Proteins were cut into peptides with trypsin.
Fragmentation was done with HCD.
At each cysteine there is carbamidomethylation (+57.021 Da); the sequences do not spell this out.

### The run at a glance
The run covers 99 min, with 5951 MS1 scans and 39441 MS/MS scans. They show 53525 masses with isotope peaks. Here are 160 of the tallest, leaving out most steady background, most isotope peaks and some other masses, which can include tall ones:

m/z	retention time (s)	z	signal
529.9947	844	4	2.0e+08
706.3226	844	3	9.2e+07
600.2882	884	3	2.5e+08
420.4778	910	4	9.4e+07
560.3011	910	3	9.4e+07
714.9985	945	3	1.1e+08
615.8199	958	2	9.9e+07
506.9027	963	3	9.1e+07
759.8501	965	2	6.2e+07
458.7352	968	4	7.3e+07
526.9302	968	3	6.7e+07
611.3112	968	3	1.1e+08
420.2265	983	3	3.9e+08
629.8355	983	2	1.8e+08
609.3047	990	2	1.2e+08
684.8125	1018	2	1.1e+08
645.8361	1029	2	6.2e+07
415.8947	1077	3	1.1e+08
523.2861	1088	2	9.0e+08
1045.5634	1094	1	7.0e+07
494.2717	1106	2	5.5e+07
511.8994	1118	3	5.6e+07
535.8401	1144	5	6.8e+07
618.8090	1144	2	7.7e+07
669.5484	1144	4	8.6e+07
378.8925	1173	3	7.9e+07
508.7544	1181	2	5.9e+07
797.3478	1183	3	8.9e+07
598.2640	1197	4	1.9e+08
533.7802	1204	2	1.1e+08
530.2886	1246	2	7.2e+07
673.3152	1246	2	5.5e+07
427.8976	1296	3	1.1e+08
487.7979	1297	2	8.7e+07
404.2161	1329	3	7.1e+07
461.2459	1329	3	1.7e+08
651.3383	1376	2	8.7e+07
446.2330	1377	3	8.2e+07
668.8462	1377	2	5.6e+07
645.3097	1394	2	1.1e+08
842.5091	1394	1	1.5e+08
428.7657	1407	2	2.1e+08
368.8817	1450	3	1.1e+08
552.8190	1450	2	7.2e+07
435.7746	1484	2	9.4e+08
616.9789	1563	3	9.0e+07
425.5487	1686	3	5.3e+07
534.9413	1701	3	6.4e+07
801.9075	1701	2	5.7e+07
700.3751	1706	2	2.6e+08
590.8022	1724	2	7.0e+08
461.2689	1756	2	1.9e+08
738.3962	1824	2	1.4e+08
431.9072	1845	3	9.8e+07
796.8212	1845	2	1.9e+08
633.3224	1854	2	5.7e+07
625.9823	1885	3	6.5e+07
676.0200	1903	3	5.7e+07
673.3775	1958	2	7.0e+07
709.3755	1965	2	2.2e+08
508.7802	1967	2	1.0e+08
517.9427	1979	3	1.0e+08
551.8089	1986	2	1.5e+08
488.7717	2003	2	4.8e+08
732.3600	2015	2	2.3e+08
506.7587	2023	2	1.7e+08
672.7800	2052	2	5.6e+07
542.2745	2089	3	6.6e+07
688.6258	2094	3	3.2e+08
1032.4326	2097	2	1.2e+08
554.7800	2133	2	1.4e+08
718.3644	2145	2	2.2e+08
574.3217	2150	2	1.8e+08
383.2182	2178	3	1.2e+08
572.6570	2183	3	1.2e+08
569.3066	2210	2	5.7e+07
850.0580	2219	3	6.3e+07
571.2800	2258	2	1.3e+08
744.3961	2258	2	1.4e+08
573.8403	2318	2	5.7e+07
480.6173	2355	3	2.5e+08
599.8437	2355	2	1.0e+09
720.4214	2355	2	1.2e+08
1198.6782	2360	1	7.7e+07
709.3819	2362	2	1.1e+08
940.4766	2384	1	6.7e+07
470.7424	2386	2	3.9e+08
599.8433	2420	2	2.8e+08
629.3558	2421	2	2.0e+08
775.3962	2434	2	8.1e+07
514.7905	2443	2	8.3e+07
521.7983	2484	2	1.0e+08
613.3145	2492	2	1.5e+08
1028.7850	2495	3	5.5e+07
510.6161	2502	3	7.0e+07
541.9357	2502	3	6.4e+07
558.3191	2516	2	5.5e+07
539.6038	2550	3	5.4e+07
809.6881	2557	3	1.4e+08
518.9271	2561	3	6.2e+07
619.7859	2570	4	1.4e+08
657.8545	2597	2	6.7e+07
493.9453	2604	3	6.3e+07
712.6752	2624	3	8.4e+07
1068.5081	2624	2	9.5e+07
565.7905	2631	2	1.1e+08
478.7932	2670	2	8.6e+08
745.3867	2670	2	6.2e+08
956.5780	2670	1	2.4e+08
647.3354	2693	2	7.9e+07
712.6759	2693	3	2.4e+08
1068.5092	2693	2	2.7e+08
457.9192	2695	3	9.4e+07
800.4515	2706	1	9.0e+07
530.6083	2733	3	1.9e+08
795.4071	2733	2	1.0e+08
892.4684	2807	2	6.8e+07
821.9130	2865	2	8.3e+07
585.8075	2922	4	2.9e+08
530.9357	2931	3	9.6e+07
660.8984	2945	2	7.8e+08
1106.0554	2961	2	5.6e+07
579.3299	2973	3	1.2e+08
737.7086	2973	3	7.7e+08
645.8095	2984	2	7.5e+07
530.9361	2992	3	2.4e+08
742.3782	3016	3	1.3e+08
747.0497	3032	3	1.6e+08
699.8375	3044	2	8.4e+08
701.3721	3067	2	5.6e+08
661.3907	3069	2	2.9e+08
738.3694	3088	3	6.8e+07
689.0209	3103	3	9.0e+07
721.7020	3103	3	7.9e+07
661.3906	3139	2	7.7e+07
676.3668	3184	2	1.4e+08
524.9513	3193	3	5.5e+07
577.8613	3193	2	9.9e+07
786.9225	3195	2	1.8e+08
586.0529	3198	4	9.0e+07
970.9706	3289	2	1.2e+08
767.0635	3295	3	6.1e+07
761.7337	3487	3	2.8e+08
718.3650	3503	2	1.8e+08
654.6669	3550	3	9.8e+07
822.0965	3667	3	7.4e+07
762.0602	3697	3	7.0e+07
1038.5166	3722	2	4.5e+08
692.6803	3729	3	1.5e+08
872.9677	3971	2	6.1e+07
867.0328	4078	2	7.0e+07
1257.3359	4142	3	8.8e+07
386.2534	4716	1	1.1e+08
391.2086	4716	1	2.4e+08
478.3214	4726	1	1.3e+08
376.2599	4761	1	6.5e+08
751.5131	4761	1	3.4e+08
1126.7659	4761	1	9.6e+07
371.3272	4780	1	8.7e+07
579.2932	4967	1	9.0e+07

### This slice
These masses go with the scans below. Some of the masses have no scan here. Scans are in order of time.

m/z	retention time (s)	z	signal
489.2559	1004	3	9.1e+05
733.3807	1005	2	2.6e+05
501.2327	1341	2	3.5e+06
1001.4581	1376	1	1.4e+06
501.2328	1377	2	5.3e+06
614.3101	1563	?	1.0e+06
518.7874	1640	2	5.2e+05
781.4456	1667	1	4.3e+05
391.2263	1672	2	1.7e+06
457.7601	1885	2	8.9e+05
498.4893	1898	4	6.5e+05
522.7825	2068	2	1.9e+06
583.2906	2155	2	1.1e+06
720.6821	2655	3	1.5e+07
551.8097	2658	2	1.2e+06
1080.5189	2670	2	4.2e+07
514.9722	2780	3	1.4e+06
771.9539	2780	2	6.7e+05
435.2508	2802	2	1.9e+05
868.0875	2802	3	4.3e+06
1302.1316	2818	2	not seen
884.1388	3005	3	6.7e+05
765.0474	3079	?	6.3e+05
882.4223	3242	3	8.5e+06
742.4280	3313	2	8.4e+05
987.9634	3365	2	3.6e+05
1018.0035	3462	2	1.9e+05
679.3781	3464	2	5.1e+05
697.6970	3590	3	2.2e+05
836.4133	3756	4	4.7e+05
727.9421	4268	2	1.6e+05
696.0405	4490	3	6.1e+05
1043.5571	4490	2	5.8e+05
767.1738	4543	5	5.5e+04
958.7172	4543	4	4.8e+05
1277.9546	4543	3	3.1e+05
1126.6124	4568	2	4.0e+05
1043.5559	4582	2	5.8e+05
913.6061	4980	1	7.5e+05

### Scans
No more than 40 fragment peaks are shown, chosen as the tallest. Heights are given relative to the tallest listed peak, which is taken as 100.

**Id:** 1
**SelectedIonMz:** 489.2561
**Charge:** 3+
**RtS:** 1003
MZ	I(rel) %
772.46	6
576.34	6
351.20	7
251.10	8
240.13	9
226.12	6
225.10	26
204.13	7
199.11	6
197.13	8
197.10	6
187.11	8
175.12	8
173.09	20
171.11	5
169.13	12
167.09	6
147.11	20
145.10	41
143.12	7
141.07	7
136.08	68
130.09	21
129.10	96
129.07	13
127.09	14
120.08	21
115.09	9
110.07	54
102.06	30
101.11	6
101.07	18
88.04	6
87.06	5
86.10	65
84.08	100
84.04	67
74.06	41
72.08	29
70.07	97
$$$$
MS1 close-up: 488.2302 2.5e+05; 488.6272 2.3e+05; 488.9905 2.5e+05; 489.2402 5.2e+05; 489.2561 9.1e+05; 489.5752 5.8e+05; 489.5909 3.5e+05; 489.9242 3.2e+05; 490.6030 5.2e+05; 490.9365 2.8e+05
Match: TAADYATPVAEKTK
Confidence: probable, 90%
Ions assigned:
ion	m/z
P immonium	70.07
V immonium	72.08
y1²⁺	74.06
E-H2O immonium	84.04
K-NH3 immonium	84.08
D immonium	88.04
K immonium	101.11
E immonium	102.06
y1-H2O	129.10
y1-NH3	130.09
Y immonium	136.08
a2	145.10
y1	147.11
b2	173.09
b3-H2O	226.12
y5	576.34
y7	772.46

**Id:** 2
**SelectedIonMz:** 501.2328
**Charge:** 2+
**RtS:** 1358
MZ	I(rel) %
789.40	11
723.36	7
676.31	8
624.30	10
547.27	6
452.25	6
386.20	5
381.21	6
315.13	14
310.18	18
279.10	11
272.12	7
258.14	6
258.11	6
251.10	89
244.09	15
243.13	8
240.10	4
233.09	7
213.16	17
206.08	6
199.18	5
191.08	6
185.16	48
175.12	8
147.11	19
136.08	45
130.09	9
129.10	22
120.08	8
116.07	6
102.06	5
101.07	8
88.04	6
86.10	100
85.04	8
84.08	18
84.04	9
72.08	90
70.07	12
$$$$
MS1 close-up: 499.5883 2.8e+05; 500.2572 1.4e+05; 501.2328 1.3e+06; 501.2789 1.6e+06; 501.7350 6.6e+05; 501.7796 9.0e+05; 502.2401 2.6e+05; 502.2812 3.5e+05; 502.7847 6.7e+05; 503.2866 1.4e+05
Match: DYVGDAAYK
Confidence: secure, 99%
Ions assigned:
ion	m/z
V immonium	72.08
K-NH3 immonium	84.08
a1	88.04
y1-H2O	129.10
y1-NH3	130.09
Y immonium	136.08
y1	147.11
int GDA	244.09
a2	251.10
int DAA	258.11
int VGD	272.12
b2	279.10
y2	310.18
int GDAA	315.13
y3	381.21
y4	452.25
y6	624.30
y7	723.36

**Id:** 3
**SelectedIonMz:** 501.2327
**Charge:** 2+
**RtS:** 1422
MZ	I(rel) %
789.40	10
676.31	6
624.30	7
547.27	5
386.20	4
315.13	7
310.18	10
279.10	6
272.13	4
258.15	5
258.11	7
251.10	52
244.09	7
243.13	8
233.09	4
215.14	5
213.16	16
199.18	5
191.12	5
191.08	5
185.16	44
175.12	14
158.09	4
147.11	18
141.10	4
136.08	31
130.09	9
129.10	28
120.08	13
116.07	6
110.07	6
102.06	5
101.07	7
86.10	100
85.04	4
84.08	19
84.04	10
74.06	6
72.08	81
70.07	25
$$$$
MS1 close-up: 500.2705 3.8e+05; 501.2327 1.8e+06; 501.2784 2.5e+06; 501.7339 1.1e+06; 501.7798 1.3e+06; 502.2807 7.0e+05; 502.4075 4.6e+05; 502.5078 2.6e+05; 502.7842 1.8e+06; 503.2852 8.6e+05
The same precursor as scan 2. Shared peaks include scan 2's b2, y1, y2 and y6.
Match: DYVGDAAYK
Confidence: probable, 95%
Ions assigned:
ion	m/z
V immonium	72.08
K-NH3 immonium	84.08
y1-H2O	129.10
y1-NH3	130.09
Y immonium	136.08
y1	147.11
int GDA	244.09
a2	251.10
int DAA	258.11
int VGD	272.13
b2	279.10
y2	310.18
int GDAA	315.13
y6	624.30

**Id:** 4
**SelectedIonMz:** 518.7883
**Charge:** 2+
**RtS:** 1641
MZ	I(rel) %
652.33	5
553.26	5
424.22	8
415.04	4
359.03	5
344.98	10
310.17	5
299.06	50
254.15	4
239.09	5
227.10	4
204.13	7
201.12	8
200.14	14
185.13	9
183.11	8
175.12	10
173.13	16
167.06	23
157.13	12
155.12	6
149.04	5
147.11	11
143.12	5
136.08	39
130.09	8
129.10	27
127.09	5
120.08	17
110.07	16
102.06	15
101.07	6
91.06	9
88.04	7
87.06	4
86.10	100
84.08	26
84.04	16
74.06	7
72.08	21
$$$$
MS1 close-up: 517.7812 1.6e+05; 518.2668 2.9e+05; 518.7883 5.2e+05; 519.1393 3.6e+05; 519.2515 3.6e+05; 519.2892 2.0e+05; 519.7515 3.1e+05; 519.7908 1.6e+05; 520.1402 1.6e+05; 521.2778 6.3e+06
Match: IASIVEGYGK
Confidence: secure, 99%
Ions assigned:
ion	m/z
V immonium	72.08
E-H2O immonium	84.04
K-NH3 immonium	84.08
L/I immonium	86.10
E immonium	102.06
y1-H2O	129.10
y1-NH3	130.09
Y immonium	136.08
y1	147.11
a2	157.13
int SI-CO	173.13
int SI-H2O	183.11
b2	185.13
int SI	201.12
y2	204.13
b3-H2O	254.15
y4	424.22
y5	553.26
y6	652.33

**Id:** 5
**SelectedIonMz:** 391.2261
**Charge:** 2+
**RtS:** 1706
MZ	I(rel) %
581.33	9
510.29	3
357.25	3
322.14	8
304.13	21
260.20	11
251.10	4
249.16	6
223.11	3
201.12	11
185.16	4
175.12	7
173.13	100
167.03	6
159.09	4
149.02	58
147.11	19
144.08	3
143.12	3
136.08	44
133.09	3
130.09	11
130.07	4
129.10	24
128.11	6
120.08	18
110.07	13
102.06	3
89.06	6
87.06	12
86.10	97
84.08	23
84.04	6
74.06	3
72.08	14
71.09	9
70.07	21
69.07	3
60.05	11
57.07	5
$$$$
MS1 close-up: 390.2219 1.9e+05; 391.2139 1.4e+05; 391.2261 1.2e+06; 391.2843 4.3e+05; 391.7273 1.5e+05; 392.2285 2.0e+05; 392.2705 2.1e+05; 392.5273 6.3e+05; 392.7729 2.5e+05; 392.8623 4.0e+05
Match: SLASYIK
Confidence: probable, 95%
Ions assigned:
ion	m/z
a1	60.05
K-NH3 immonium	84.08
L/I immonium	86.10
y1-H2O	129.10
y1-NH3	130.09
Y immonium	136.08
y1	147.11
a2	173.13
b2	201.12
int SY-CO	223.11
int SY	251.10
y2	260.20
int ASY-H2O	304.13
int ASY	322.14
y4	510.29
y5	581.33

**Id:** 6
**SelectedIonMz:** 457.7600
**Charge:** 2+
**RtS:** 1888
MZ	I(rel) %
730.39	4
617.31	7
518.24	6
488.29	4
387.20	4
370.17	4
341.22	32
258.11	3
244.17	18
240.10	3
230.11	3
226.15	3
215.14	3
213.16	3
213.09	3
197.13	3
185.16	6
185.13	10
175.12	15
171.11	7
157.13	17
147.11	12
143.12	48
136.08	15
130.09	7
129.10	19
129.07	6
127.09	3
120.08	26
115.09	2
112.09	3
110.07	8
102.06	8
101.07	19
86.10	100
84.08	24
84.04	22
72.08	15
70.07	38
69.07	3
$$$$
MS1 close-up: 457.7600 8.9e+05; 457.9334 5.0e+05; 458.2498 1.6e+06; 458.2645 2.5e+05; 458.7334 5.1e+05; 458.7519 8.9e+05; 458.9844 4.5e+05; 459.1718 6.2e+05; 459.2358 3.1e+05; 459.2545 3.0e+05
Match: AIIVMPDR
Confidence: secure, 99%
Ions assigned:
ion	m/z
P immonium	70.07
V immonium	72.08
L/I immonium	86.10
R-NH3 immonium	112.09
a2	157.13
y1	175.12
b2	185.13
int IV-CO	185.16
int PD	213.09
int IV	213.16
y3-NH3	370.17
y4	518.24
y5	617.31
y6	730.39

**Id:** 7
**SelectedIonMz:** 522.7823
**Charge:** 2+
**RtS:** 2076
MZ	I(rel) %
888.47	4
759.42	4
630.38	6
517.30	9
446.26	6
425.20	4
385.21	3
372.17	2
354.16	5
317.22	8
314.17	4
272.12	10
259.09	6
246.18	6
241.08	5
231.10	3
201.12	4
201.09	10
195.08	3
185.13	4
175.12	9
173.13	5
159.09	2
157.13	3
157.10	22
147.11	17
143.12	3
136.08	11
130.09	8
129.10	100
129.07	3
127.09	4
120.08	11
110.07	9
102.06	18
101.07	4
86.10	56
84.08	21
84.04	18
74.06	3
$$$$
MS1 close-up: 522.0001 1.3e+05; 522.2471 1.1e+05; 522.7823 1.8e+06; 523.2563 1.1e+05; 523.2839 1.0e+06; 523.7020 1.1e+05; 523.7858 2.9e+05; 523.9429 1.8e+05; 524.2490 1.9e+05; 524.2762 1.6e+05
Match: GVEELAEAVK
Confidence: secure, 99%
Ions assigned:
ion	m/z
E-H2O immonium	84.04
K-NH3 immonium	84.08
L/I immonium	86.10
E immonium	102.06
a2	129.10
y1-NH3	130.09
y1	147.11
b2	157.10
int LA-CO	157.13
int LA	185.13
int AE	201.09
int EE-CO	231.10
int EE-H2O	241.08
y2	246.18
int EE	259.09
int AEA	272.12
int ELA	314.17
y3	317.22
int EEL-H2O	354.16
int EEL	372.17
int LAEA	385.21
y4	446.26
y5	517.30
y6	630.38
y7	759.42
y8	888.47

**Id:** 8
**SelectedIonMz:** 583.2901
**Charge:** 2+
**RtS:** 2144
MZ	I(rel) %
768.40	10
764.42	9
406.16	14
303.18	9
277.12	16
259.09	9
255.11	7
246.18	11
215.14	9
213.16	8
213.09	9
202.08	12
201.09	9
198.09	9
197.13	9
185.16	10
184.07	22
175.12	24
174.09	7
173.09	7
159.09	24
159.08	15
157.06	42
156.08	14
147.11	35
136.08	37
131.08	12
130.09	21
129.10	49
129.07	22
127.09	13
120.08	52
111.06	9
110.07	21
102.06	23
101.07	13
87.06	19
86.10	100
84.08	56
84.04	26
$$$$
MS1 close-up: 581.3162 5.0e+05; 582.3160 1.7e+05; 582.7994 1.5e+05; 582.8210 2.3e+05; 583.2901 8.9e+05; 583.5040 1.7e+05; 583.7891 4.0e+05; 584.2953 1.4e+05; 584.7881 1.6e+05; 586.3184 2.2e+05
Match: SGGAEEFIVEK
Confidence: favoured, 65%
Also possible: something else - outside chance, 35%
Ions assigned:
ion	m/z
E-H2O immonium	84.04
K-NH3 immonium	84.08
L/I immonium	86.10
E immonium	102.06
F immonium	120.08
y1-H2O	129.10
y1-NH3	130.09
y1	147.11
a3	174.09
b3-H2O	184.07
b3	202.08
b4-H2O	255.11
int EEF	406.16
y6	764.42

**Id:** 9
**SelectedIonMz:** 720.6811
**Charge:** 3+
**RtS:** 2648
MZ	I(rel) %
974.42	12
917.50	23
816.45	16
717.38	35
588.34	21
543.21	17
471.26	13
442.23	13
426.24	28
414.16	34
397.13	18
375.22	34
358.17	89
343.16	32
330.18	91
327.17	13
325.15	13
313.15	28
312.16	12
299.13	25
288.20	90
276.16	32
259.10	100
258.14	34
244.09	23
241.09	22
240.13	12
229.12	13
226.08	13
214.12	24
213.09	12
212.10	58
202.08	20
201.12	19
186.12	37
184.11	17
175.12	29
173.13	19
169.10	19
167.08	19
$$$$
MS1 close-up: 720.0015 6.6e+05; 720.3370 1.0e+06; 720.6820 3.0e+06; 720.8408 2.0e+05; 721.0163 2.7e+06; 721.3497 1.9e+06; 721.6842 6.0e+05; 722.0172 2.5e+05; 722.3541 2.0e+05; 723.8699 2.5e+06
Match: GSNVIPNSDETETVENVVEK
Confidence: probable, 90%
Ions assigned:
ion	m/z
b3-H2O	241.09
y2-H2O	258.14
b3	259.10
y2	276.16
int PNS	299.13
int VEN-H2O	325.15
a4	330.18
int VEN	343.16
b4	358.17
y3	375.22
int PNSD	414.16
int VENV	442.23
b5	471.26
int PNSDE	543.21
y5	588.34
y6	717.38
y7	816.45
y8	917.50

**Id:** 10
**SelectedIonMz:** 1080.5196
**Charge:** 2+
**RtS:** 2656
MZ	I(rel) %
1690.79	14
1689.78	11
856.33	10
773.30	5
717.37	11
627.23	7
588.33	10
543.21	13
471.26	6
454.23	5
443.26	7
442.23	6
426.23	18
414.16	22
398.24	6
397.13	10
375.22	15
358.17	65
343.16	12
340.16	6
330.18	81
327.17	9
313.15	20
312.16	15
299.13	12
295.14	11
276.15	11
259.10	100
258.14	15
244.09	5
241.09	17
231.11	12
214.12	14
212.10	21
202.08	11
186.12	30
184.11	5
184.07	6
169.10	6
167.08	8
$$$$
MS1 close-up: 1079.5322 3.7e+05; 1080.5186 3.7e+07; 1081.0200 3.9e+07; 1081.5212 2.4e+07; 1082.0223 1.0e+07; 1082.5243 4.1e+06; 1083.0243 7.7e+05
The same neutral mass as scan 9, at another charge and at about the same time. Recurring here: that scan's b3, b4, b5, y2, y3, y5 and y6.
Match: GSNVIPNSDETETVENVVEK
Confidence: probable, 90%
Ions assigned:
ion	m/z
int SN-H2O	184.07
int PN-CO	184.11
int NV-CO	186.12
int SN	202.08
int PN	212.10
int NV	214.12
a3	231.11
b3-H2O	241.09
int EN	244.09
y2-H2O	258.14
b3	259.10
y2	276.15
int PNS	299.13
a4	330.18
b4-H2O	340.16
int VEN	343.16
b4	358.17
y3	375.22
int PNSD	414.16
int VENV	442.23
a5	443.26
b5-NH3	454.23
b5	471.26
int PNSDE	543.21
y5	588.33
y6	717.37
y15	1689.78
y15 isotope	1690.79

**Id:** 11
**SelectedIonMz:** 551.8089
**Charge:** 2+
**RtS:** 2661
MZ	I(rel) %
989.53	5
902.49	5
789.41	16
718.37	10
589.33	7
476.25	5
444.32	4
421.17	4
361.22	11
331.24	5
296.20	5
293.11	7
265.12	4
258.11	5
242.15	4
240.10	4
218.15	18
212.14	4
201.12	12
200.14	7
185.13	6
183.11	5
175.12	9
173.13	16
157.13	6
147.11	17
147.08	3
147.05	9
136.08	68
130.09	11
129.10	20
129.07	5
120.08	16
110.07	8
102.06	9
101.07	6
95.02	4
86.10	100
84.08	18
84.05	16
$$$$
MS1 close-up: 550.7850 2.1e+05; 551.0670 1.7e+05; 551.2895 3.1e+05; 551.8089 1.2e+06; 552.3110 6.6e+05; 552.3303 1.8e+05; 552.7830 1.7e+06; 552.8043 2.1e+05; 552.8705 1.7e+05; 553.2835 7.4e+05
Match: LSLAELDVSR
Confidence: secure, 99%
Ions assigned:
ion	m/z
E-H2O immonium	84.05
L/I immonium	86.10
E immonium	102.06
int LA-CO	157.13
a2	173.13
y1	175.12
b2-H2O	183.11
int LA	185.13
b2	201.12
b3-H2O	296.20
y3	361.22
y4	476.25
y5	589.33
y6	718.37
y7	789.41
y8	902.49
y9	989.53

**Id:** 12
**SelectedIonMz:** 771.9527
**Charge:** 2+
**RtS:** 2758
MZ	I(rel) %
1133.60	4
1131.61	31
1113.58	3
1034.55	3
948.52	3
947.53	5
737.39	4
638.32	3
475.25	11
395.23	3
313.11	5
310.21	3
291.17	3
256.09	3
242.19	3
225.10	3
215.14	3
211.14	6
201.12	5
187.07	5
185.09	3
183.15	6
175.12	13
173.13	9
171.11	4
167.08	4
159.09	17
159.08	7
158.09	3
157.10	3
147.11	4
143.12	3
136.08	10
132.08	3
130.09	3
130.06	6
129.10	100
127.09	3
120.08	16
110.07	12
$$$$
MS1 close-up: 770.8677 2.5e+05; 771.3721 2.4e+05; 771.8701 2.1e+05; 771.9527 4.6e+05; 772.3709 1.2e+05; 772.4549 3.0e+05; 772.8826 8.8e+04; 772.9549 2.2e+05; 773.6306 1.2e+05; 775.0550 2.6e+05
Match: LGIKPSPIVAAFSSR
Confidence: secure, 99%
Ions assigned:
ion	m/z
F immonium	120.08
a2	143.12
y1-NH3	158.09
b2	171.11
y1	175.12
int PIV	310.21
int PSPI	395.23
y6	638.32
y7	737.39
y9	947.53
y10	1034.55
y11	1131.61

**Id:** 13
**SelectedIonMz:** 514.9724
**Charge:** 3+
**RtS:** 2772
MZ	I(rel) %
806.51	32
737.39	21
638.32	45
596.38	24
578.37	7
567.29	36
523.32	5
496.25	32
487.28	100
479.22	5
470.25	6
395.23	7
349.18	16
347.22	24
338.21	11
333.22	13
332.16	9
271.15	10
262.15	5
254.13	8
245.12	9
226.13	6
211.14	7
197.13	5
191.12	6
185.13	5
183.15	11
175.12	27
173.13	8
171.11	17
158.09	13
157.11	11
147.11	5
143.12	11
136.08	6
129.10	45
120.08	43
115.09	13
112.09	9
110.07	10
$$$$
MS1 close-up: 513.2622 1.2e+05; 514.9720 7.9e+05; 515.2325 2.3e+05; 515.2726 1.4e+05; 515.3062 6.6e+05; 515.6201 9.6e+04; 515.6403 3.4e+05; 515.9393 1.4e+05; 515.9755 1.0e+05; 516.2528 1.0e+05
The same neutral mass as scan 12, in a different charge state and at about the same time. The peaks in common include scan 12's b2, y1, y6 and y7.
Match: LGIKPSPIVAAFSSR
Confidence: secure, 99%
Ions assigned:
ion	m/z
F immonium	120.08
a2	143.12
y1-NH3	158.09
b2	171.11
y1	175.12
int PI-CO	183.15
int PI	211.14
y2-NH3	245.12
y2	262.15
y3-NH3	332.16
b7-H2O²⁺	338.21
b7²⁺	347.22
y3	349.18
int PSPI	395.23
y4-NH3	479.22
y4	496.25
y5	567.29
b6-H2O	578.37
b6	596.38
y6	638.32
y7	737.39
b8	806.51

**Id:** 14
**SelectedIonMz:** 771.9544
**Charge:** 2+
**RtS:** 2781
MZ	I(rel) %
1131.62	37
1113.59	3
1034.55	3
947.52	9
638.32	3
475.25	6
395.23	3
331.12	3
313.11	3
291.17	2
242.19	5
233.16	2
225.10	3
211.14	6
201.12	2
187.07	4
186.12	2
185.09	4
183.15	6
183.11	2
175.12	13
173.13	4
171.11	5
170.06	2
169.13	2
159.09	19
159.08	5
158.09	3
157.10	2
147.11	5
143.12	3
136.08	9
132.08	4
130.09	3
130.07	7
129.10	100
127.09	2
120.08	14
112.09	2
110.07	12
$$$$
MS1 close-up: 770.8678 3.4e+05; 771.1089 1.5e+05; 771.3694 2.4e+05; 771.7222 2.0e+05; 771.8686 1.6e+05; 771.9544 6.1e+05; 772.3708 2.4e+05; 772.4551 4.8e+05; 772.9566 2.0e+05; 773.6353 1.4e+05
Same neutral mass as scan 13, in a different charge state and at about the same time. Shared peaks include that scan's b2, y1 and y6.
Match: LGIKPSPIVAAFSSR
Confidence: probable, 90%
Ions assigned:
ion	m/z
R-NH3 immonium	112.09
F immonium	120.08
a2	143.12
y1-NH3	158.09
b2	171.11
y1	175.12
int PSPI	395.23
y6	638.32
y9	947.52
y10	1034.55
y11-H2O	1113.59
y11	1131.62

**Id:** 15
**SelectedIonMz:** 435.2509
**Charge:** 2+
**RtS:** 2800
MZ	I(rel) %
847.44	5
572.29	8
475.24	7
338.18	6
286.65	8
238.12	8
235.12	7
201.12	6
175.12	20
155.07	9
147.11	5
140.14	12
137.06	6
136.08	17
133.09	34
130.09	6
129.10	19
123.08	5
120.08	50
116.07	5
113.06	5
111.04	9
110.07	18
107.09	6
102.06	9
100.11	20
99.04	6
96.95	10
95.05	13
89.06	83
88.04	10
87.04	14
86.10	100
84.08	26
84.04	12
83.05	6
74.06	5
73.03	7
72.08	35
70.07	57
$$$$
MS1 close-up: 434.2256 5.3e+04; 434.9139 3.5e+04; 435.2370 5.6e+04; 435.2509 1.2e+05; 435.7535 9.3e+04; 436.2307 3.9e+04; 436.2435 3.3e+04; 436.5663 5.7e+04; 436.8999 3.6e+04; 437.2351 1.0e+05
Match: no confident match

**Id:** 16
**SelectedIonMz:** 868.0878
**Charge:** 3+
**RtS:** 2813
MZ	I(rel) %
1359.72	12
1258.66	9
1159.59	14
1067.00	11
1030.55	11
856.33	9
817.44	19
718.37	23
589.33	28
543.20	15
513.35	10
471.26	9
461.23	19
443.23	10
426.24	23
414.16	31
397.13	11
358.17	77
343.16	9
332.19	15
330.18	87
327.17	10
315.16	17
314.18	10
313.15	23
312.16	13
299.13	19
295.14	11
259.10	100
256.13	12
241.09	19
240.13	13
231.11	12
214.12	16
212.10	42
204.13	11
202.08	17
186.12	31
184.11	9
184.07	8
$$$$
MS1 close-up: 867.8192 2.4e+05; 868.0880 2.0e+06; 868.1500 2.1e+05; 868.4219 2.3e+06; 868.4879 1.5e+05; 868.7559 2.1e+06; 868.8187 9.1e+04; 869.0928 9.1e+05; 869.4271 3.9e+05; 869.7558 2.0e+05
Compared with scan 10, this peptide measures about 442.22 Da heavier. Shared peaks include scan 10's b3, b4 and b5. Moved by the same mass: scan 10's y2 to 718.37 (y6 here), y3 to 817.44 (y7 here), y5 to 1030.55 (y9 here), y6 to 1159.59 (y10 here).
Match: GSNVIPNSDETETVENVVEKEQGK
Confidence: secure, 99%
Ions assigned:
ion	m/z
int SN-H2O	184.07
int PN-CO	184.11
y2-H2O	186.12
int SN	202.08
y2	204.13
int PN	212.10
int NV	214.12
a3	231.11
b3-H2O	241.09
b3	259.10
int PNS	299.13
y3-H2O	314.18
y3-NH3	315.16
a4	330.18
y3	332.19
int VEN	343.16
b4	358.17
int PNSD	414.16
y4-H2O	443.23
y4	461.23
b5	471.26
int PNSDE	543.20
y5	589.33
y6	718.37
y7	817.44
y9	1030.55
y10	1159.59
y11	1258.66
y12	1359.72

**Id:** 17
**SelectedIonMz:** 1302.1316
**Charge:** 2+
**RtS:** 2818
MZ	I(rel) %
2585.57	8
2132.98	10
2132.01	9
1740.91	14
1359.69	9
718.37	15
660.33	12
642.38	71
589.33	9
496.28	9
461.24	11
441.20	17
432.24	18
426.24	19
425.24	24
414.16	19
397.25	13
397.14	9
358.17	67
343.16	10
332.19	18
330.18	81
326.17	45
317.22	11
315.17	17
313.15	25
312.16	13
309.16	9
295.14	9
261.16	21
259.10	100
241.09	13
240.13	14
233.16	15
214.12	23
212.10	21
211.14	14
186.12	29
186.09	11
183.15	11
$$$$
Match: GSNVIPNSDETETVENVVEKEQGK as its M+1 isotope
Confidence: probable, 90%
Ions assigned:
ion	m/z
y2-H2O	186.12
b3-H2O	241.09
b3	259.10
y3-NH3	315.17
a4	330.18
y3	332.19
int VEN	343.16
b4	358.17
int PNSD	414.16
y4	461.24
y5	589.33
y6	718.37
y19	2132.01

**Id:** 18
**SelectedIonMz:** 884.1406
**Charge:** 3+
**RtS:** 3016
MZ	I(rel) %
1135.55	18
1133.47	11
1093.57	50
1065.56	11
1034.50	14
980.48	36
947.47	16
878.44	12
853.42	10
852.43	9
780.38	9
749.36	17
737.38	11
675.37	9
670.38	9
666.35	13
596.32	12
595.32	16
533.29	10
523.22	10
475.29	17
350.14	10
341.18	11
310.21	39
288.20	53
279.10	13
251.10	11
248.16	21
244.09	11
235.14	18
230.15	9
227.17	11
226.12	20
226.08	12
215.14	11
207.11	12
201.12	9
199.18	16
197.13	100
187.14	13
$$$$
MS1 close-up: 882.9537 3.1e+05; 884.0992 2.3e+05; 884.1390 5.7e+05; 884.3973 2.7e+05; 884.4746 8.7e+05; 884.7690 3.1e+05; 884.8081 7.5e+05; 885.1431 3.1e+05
Match: VTASVHAADAGIPVIITSGNTAENLTK
Confidence: secure, 99%
Ions assigned:
ion	m/z
b2	201.12
y2-H2O	230.15
int DAG	244.09
y2	248.16
int IPV	310.21
b4-H2O	341.18
y4	475.29
b6	595.32
b7	666.35
y6	675.37
b8	737.38
b9	852.43
y9	947.47
b11	980.48
y10	1034.50
b12	1093.57
y11	1135.55

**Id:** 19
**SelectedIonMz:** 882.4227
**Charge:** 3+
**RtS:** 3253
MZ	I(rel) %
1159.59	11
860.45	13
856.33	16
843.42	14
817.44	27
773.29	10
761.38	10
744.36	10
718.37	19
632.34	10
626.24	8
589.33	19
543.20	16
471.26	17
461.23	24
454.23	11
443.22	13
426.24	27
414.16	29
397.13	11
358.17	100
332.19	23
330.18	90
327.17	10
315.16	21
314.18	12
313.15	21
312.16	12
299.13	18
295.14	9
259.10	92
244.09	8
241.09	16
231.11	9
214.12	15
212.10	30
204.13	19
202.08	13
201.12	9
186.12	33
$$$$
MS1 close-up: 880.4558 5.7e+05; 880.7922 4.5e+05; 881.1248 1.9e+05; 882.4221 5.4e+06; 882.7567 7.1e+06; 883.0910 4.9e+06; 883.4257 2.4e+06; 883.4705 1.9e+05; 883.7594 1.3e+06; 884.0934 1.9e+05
Match: GSNVIPNSDETETVENVVEK(carb)EQGK
Confidence: outside chance, 30%
Also possible: something else - favoured, 70%
Ions assigned:
ion	m/z
y2-H2O	186.12
int TV	201.12
int SN	202.08
y2	204.13
int PN	212.10
int NV	214.12
a3	231.11
b3-H2O	241.09
int EN	244.09
b3	259.10
int PNS	299.13
y3-H2O	314.18
y3-NH3	315.16
a4	330.18
y3	332.19
b4	358.17
int PNSD	414.16
y4-H2O	443.22
b5-NH3	454.23
y4	461.23
b5	471.26
int PNSDE	543.20
y5	632.34
y6-NH3	744.36
y6	761.38
y7-NH3	843.42
y7	860.45

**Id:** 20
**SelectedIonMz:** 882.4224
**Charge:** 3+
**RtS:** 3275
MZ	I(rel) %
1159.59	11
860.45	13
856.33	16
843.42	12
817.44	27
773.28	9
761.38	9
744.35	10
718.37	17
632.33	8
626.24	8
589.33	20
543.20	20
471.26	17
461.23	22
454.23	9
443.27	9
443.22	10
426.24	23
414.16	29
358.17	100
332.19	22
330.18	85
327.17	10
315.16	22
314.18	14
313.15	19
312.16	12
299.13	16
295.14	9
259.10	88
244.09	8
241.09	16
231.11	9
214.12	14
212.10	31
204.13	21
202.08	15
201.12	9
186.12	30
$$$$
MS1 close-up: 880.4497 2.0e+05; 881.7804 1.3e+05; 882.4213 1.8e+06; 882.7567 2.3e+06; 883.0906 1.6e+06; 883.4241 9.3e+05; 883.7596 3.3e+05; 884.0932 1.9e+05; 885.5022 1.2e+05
Match: GSNVIPNSDETETVENVVEK(carb)EQGK
Confidence: outside chance, 35%
Also possible: something else - favoured, 65%
Ions assigned:
ion	m/z
y2-H2O	186.12
int TV	201.12
int SN	202.08
y2	204.13
int PN	212.10
int NV	214.12
a3	231.11
b3-H2O	241.09
int EN	244.09
b3	259.10
int PNS	299.13
y3-H2O	314.18
y3-NH3	315.16
a4	330.18
y3	332.19
b4	358.17
int PNSD	414.16
y4-H2O	443.22
b5-NH3	454.23
y4	461.23
b5	471.26
int PNSDE	543.20
y5	632.33
y6-NH3	744.35
y6	761.38
y7-NH3	843.42
y7	860.45

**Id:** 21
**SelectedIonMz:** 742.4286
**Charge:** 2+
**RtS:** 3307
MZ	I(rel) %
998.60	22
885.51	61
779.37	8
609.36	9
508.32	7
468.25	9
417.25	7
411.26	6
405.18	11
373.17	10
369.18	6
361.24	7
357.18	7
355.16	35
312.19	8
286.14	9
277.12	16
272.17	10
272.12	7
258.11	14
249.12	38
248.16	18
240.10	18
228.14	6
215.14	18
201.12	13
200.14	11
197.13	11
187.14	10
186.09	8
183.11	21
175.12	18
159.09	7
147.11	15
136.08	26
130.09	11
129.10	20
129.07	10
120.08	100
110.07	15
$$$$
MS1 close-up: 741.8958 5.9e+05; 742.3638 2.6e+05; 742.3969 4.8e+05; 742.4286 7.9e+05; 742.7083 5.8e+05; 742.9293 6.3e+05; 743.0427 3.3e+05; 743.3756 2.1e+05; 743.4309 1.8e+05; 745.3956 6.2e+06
Match: GDVTILPTLVVNSR
Confidence: probable, 90%
Ions assigned:
ion	m/z
y1	175.12
b3	272.12
int LPT	312.19
b4-H2O	355.16
b4	373.17
int PTLV	411.26
y8	885.51
y9	998.60

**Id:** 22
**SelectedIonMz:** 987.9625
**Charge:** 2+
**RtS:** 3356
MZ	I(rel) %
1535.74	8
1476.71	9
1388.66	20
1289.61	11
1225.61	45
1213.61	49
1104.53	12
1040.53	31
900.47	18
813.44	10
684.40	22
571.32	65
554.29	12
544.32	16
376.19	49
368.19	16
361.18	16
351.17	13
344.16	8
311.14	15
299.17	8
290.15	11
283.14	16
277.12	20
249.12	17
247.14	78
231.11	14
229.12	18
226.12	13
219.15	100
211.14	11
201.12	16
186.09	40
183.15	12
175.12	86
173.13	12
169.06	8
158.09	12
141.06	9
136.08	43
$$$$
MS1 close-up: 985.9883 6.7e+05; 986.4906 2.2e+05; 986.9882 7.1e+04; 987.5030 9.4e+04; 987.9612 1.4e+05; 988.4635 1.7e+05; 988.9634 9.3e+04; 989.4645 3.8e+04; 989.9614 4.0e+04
Match: FVEFYGQGM(ox)SELPLADR
Confidence: secure, 99%
Ions assigned:
ion	m/z
Y immonium	136.08
y1-NH3	158.09
y1	175.12
int LP-CO	183.15
int GQ	186.09
int VE-CO	201.12
int LP	211.14
a2	219.15
int VE	229.12
b2	247.14
int EF-CO	249.12
int EF	277.12
int FY-CO	283.14
y2	290.15
int FY	311.14
y3-NH3	344.16
y3	361.18
b3	376.19
y5-NH3	554.29
y5	571.32
y6	684.40
y7	813.44
y8	900.47
y10-CH4SO	1040.53
y10	1104.53
y12-CH4SO	1225.61
y12	1289.61
y14-CH4SO	1535.74

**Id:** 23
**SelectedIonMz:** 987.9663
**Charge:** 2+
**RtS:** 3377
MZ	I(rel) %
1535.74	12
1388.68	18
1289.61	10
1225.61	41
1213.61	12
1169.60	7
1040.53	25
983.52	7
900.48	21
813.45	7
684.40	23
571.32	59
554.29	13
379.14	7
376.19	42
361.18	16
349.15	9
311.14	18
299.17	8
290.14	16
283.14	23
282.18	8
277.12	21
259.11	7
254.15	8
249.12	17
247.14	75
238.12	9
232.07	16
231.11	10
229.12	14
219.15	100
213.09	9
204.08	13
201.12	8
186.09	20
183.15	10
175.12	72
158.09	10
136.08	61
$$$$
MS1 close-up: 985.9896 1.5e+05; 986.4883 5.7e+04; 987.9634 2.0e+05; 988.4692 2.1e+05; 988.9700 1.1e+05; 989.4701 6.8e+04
The same precursor as scan 22 and at about the same time. Recurring here: scan 22's b3, y1, y2, y3, y5, y6, y8 and y12.
Match: FVEFYGQGM(ox)SELPLADR
Confidence: secure, 99%
Ions assigned:
ion	m/z
Y immonium	136.08
y1-NH3	158.09
y1	175.12
int GQ	186.09
int VE-CO	201.12
a2	219.15
int VE	229.12
b2	247.14
int EF-CO	249.12
int EF-H2O	259.11
int EF	277.12
int PLA	282.18
int FY-CO	283.14
y2	290.14
int FY	311.14
int YGQ	349.15
y3	361.18
b3	376.19
y5-NH3	554.29
y5	571.32
y6	684.40
y8	900.48
y9-CH4SO	983.52
y10-CH4SO	1040.53
y12-CH4SO	1225.61
y12	1289.61
y13-CH4SO	1388.68
y14-CH4SO	1535.74

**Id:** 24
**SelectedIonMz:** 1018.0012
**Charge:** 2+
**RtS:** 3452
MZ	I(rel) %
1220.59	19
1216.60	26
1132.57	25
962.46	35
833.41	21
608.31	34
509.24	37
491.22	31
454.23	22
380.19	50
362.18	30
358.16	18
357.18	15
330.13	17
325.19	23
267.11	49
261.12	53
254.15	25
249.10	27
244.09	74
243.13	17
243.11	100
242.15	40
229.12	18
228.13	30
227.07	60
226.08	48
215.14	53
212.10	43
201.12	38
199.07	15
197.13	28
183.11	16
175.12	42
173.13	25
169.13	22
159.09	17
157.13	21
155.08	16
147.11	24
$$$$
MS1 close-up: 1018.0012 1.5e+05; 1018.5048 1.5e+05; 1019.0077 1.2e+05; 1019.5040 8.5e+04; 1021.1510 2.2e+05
Match: EHLEPNLEGLTVEEAIQN
Confidence: probable, 90%
Ions assigned:
ion	m/z
y2-H2O	243.11
y2-NH3	244.09
b2-H2O	249.10
y2	261.12
b2	267.11
int PNL	325.19
int EEA	330.13
y3-NH3	357.18
int VEE	358.16
b3-H2O	362.18
b3	380.19
int LEPN	454.23
b4-H2O	491.22
b4	509.24
b11-H2O²⁺	608.31
b7	833.41
b8	962.46
b10	1132.57
b11-NH3	1216.60

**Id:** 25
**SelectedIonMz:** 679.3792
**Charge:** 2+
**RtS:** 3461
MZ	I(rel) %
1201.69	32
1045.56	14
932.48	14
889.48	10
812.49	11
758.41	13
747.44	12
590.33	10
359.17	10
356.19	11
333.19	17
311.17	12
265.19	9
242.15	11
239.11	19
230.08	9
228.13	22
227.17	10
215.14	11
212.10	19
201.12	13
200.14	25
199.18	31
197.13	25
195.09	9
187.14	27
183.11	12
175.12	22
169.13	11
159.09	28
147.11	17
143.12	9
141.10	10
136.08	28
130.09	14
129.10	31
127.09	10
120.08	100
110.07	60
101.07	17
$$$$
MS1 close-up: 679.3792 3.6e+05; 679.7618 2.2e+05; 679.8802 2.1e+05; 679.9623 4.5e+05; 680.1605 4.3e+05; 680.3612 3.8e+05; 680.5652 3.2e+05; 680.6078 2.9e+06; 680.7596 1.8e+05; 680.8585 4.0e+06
Match: AGLNIVEQSLWK
Confidence: probable, 85%
Also possible: something else - outside chance, 15%
Ions assigned:
ion	m/z
a2	101.07
y1-H2O	129.10
y1-NH3	130.09
y1	147.11
W immonium	159.09
b3	242.15
y2	333.19
b4	356.19
y7	889.48

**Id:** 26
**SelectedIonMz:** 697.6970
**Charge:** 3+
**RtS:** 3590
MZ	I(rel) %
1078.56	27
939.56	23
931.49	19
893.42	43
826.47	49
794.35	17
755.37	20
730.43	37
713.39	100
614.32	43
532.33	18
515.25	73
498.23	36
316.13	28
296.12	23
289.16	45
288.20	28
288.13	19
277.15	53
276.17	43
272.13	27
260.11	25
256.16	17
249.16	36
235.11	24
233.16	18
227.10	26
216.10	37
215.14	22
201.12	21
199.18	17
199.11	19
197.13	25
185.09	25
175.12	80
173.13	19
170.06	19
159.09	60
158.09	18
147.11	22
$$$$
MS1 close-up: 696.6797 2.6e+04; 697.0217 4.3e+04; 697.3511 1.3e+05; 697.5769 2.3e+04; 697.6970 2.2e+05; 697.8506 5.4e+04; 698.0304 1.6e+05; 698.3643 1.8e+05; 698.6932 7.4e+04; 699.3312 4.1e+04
Match: KINDYCVMQLIVVPENR
Confidence: uncertain, 50%
Also possible: KLNDYCVMQLIVVPENR - uncertain, 50%
These differ only by I and L, which have the same mass.
Ions assigned, assuming the first:
ion	m/z
y1-NH3	158.09
y1	175.12
int VP	197.13
int PE-CO	199.11
int PE	227.10
int CV	260.11
y2-NH3	272.13
y2	289.16
y4-NH3	498.23
y4	515.25
y5	614.32
y6	713.39
b6	794.35
y7	826.47
b7	893.42
y8	939.56

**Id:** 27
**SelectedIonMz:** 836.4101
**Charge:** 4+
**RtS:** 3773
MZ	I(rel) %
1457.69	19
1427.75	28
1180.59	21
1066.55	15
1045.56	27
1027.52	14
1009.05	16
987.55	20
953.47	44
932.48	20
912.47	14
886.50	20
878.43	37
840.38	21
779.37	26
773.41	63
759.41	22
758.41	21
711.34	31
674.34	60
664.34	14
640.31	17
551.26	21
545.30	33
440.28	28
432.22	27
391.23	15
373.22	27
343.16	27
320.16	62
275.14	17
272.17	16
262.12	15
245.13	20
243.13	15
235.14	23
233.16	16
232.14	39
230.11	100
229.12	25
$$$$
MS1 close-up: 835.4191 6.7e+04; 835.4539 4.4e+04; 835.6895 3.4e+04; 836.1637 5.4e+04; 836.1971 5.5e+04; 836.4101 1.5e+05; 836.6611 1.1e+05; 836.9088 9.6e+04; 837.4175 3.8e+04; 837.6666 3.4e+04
Match: VGYVGPATDFNYDHQHLGTGPQTLVEIAEGR as its M+1 isotope
Confidence: probable, 85%
Also possible: something else - outside chance, 15%
Ions assigned:
ion	m/z
y2	232.14
b3	320.16
y4	432.22
y5	545.30
y6	674.34
y7	773.41
y8	886.50
y9	987.55
y14	1427.75

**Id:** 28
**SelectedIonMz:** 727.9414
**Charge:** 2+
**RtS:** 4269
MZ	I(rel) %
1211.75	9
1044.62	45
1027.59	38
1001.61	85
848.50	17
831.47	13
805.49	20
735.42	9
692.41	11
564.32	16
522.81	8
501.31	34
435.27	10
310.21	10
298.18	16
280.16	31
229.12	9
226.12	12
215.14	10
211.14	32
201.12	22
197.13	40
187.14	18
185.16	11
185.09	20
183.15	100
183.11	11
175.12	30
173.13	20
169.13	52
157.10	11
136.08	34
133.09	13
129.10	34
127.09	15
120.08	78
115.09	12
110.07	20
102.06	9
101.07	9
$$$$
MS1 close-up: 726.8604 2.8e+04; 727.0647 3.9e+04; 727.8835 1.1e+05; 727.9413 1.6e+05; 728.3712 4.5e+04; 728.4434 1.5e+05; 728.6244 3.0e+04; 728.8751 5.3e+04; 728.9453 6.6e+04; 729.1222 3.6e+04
Match: ISPLPVLK(carb)EIFR
Confidence: uncertain, 45%
Also possible: ISPLPVIK(carb)EIFR - uncertain, 45%; something else - outside chance, 10%
These differ only by I and L, which have the same mass.
Ions assigned, assuming the first:
ion	m/z
E immonium	102.06
F immonium	120.08
a2	173.13
y1	175.12
b2-H2O	183.11
b2	201.12
b3-H2O	280.16
b3	298.18
int LPV	310.21
y3	435.27
y8²⁺	522.81
y4	564.32
y5	735.42
y6-NH3	831.47
y6	848.50
y8-NH3	1027.59
y8	1044.62

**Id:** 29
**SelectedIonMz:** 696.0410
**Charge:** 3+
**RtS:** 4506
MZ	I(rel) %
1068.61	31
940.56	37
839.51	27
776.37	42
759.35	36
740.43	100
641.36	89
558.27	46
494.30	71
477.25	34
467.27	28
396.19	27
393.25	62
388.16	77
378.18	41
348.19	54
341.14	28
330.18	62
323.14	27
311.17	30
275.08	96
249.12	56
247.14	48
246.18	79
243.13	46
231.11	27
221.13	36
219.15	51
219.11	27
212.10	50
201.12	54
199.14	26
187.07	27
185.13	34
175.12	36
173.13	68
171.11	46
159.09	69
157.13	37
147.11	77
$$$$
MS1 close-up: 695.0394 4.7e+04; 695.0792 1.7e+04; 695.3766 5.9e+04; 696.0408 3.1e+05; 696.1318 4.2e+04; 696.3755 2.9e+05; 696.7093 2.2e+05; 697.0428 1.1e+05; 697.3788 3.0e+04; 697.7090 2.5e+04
Match: AVCNLFALEGATVVFTFVK
Confidence: secure, 99%
Ions assigned:
ion	m/z
y1	147.11
b2	171.11
y2	246.18
int VFT-H2O	330.18
int VFT	348.19
int FTF-H2O	378.18
int CNL	388.16
y3	393.25
int FTF	396.19
y4	494.30
b5	558.27
y5	641.36
y6	740.43
b7-NH3	759.35
b7	776.37
y7	839.51
y8	940.56
y10	1068.61

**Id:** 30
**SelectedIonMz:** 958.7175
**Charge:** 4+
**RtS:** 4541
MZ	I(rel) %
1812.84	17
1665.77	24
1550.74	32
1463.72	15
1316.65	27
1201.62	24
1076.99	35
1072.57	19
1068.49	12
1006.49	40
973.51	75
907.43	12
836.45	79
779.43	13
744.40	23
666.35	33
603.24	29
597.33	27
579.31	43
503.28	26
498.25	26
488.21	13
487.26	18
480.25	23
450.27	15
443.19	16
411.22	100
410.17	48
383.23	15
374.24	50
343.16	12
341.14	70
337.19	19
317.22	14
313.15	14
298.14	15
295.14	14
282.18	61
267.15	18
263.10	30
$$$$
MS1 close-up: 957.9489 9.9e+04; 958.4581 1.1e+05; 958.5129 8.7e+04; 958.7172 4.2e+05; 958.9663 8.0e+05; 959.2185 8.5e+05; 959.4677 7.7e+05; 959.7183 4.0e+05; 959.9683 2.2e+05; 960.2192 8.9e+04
Match: VVPALESVFFDLNFTPNEFDSFDEVHGLYEGGIK
Confidence: probable, 90%
Ions assigned:
ion	m/z
int FD	263.10
int FF-CO	267.15
int PAL	282.18
int FF	295.14
int TPN	313.15
y3	317.22
int PNE	341.14
int DLN	343.16
y4	374.24
int FFD	410.17
int PALE	411.22
y9²⁺	487.26
int PALES	498.25
y5	503.28
int PALESV	597.33
int PNEFD	603.24
y6	666.35
y7	779.43
y8	836.45
y9	973.51
y19-NH3²⁺	1068.49
y10	1072.57
y19²⁺	1076.99
y11	1201.62
y12	1316.65
y13	1463.72
y14	1550.74
y15	1665.77
y16	1812.84

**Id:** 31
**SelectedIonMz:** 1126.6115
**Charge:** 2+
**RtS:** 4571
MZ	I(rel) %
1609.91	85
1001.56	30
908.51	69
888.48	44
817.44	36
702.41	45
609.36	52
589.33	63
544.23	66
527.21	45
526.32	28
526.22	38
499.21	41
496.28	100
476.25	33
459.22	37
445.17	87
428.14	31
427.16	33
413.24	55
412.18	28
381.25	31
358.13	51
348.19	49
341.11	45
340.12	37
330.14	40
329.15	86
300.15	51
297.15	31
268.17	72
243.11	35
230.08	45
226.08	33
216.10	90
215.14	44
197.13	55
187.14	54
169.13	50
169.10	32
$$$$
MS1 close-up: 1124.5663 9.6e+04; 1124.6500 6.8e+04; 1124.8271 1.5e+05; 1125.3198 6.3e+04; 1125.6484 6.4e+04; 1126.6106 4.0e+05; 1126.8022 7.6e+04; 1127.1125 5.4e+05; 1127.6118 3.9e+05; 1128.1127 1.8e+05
Match: VSQNDVPVALDILADILQNSK
Confidence: probable, 90%
Ions assigned:
ion	m/z
b2-H2O	169.10
int PVA	268.17
b3-H2O	297.15
int ALD	300.15
int NDV	329.15
int SQN	330.14
y3	348.19
int QND	358.13
int PVAL	381.25
b4-NH3	412.18
int ALDI	413.24
int SQND	445.17
y4-NH3	459.22
y4	476.25
int PVALD	496.28
b5-H2O	526.22
b5-NH3	527.21
b5	544.23
y5	589.33
int PVALDI	609.36
y6	702.41
y7	817.44
y8	888.48
y9	1001.56
y15	1609.91

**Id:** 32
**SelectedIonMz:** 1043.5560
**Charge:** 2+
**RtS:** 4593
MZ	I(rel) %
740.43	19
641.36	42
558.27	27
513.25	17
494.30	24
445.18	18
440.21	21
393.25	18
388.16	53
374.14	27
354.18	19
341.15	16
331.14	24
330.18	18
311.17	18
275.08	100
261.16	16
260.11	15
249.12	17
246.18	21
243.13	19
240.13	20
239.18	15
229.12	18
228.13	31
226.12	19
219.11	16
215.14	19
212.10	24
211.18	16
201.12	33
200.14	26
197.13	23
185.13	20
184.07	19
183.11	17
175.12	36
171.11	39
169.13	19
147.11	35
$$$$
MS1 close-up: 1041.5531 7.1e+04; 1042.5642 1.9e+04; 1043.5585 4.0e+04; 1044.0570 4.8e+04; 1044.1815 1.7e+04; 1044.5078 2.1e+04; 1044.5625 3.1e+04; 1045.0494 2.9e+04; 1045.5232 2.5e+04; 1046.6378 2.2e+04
Same neutral mass as scan 29, in a different charge state. The peaks in common include scan 29's b2, b5, y1, y2, y3, y4, y5 and y6.
Match: AVCNLFALEGATVVFTFVK
Confidence: secure, 99%
Ions assigned:
ion	m/z
y1	147.11
b2	171.11
y2	246.18
b3	331.14
int CNL	388.16
y3	393.25
b4	445.18
y4	494.30
b5	558.27
y5	641.36
y6	740.43

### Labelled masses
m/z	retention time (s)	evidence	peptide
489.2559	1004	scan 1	TAADYATPVAEKTK
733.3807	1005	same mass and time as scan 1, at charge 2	TAADYATPVAEKTK
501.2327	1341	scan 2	DYVGDAAYK
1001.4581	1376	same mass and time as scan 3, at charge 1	DYVGDAAYK
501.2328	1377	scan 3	DYVGDAAYK
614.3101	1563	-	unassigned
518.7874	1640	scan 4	IASIVEGYGK
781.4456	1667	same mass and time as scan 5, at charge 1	SLASYIK
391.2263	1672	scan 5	SLASYIK
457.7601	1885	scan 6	AIIVMPDR
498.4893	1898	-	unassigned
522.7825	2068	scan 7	GVEELAEAVK
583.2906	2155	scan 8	SGGAEEFIVEK (uncertain)
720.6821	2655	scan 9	GSNVIPNSDETETVENVVEK
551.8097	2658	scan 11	LSLAELDVSR
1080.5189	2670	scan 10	GSNVIPNSDETETVENVVEK
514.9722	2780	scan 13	LGIKPSPIVAAFSSR
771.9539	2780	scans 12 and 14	LGIKPSPIVAAFSSR
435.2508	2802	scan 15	unassigned
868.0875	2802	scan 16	GSNVIPNSDETETVENVVEKEQGK
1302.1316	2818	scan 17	GSNVIPNSDETETVENVVEKEQGK as its M+1 isotope
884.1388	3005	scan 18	VTASVHAADAGIPVIITSGNTAENLTK
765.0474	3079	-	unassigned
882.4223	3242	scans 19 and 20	GSNVIPNSDETETVENVVEK(carb)EQGK (only a guess)
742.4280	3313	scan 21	GDVTILPTLVVNSR
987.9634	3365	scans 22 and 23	FVEFYGQGM(ox)SELPLADR
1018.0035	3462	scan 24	EHLEPNLEGLTVEEAIQN
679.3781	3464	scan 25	AGLNIVEQSLWK
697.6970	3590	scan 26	KINDYCVMQLIVVPENR (I or L uncertain)
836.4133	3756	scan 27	VGYVGPATDFNYDHQHLGTGPQTLVEIAEGR as its M+1 isotope
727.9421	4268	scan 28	ISPLPVLK(carb)EIFR (I or L uncertain)
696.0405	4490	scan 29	AVCNLFALEGATVVFTFVK
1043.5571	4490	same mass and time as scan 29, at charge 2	AVCNLFALEGATVVFTFVK
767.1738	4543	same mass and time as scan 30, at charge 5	VVPALESVFFDLNFTPNEFDSFDEVHGLYEGGIK
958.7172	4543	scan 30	VVPALESVFFDLNFTPNEFDSFDEVHGLYEGGIK
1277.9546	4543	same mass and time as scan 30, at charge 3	VVPALESVFFDLNFTPNEFDSFDEVHGLYEGGIK
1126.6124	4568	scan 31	VSQNDVPVALDILADILQNSK
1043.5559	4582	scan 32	AVCNLFALEGATVVFTFVK
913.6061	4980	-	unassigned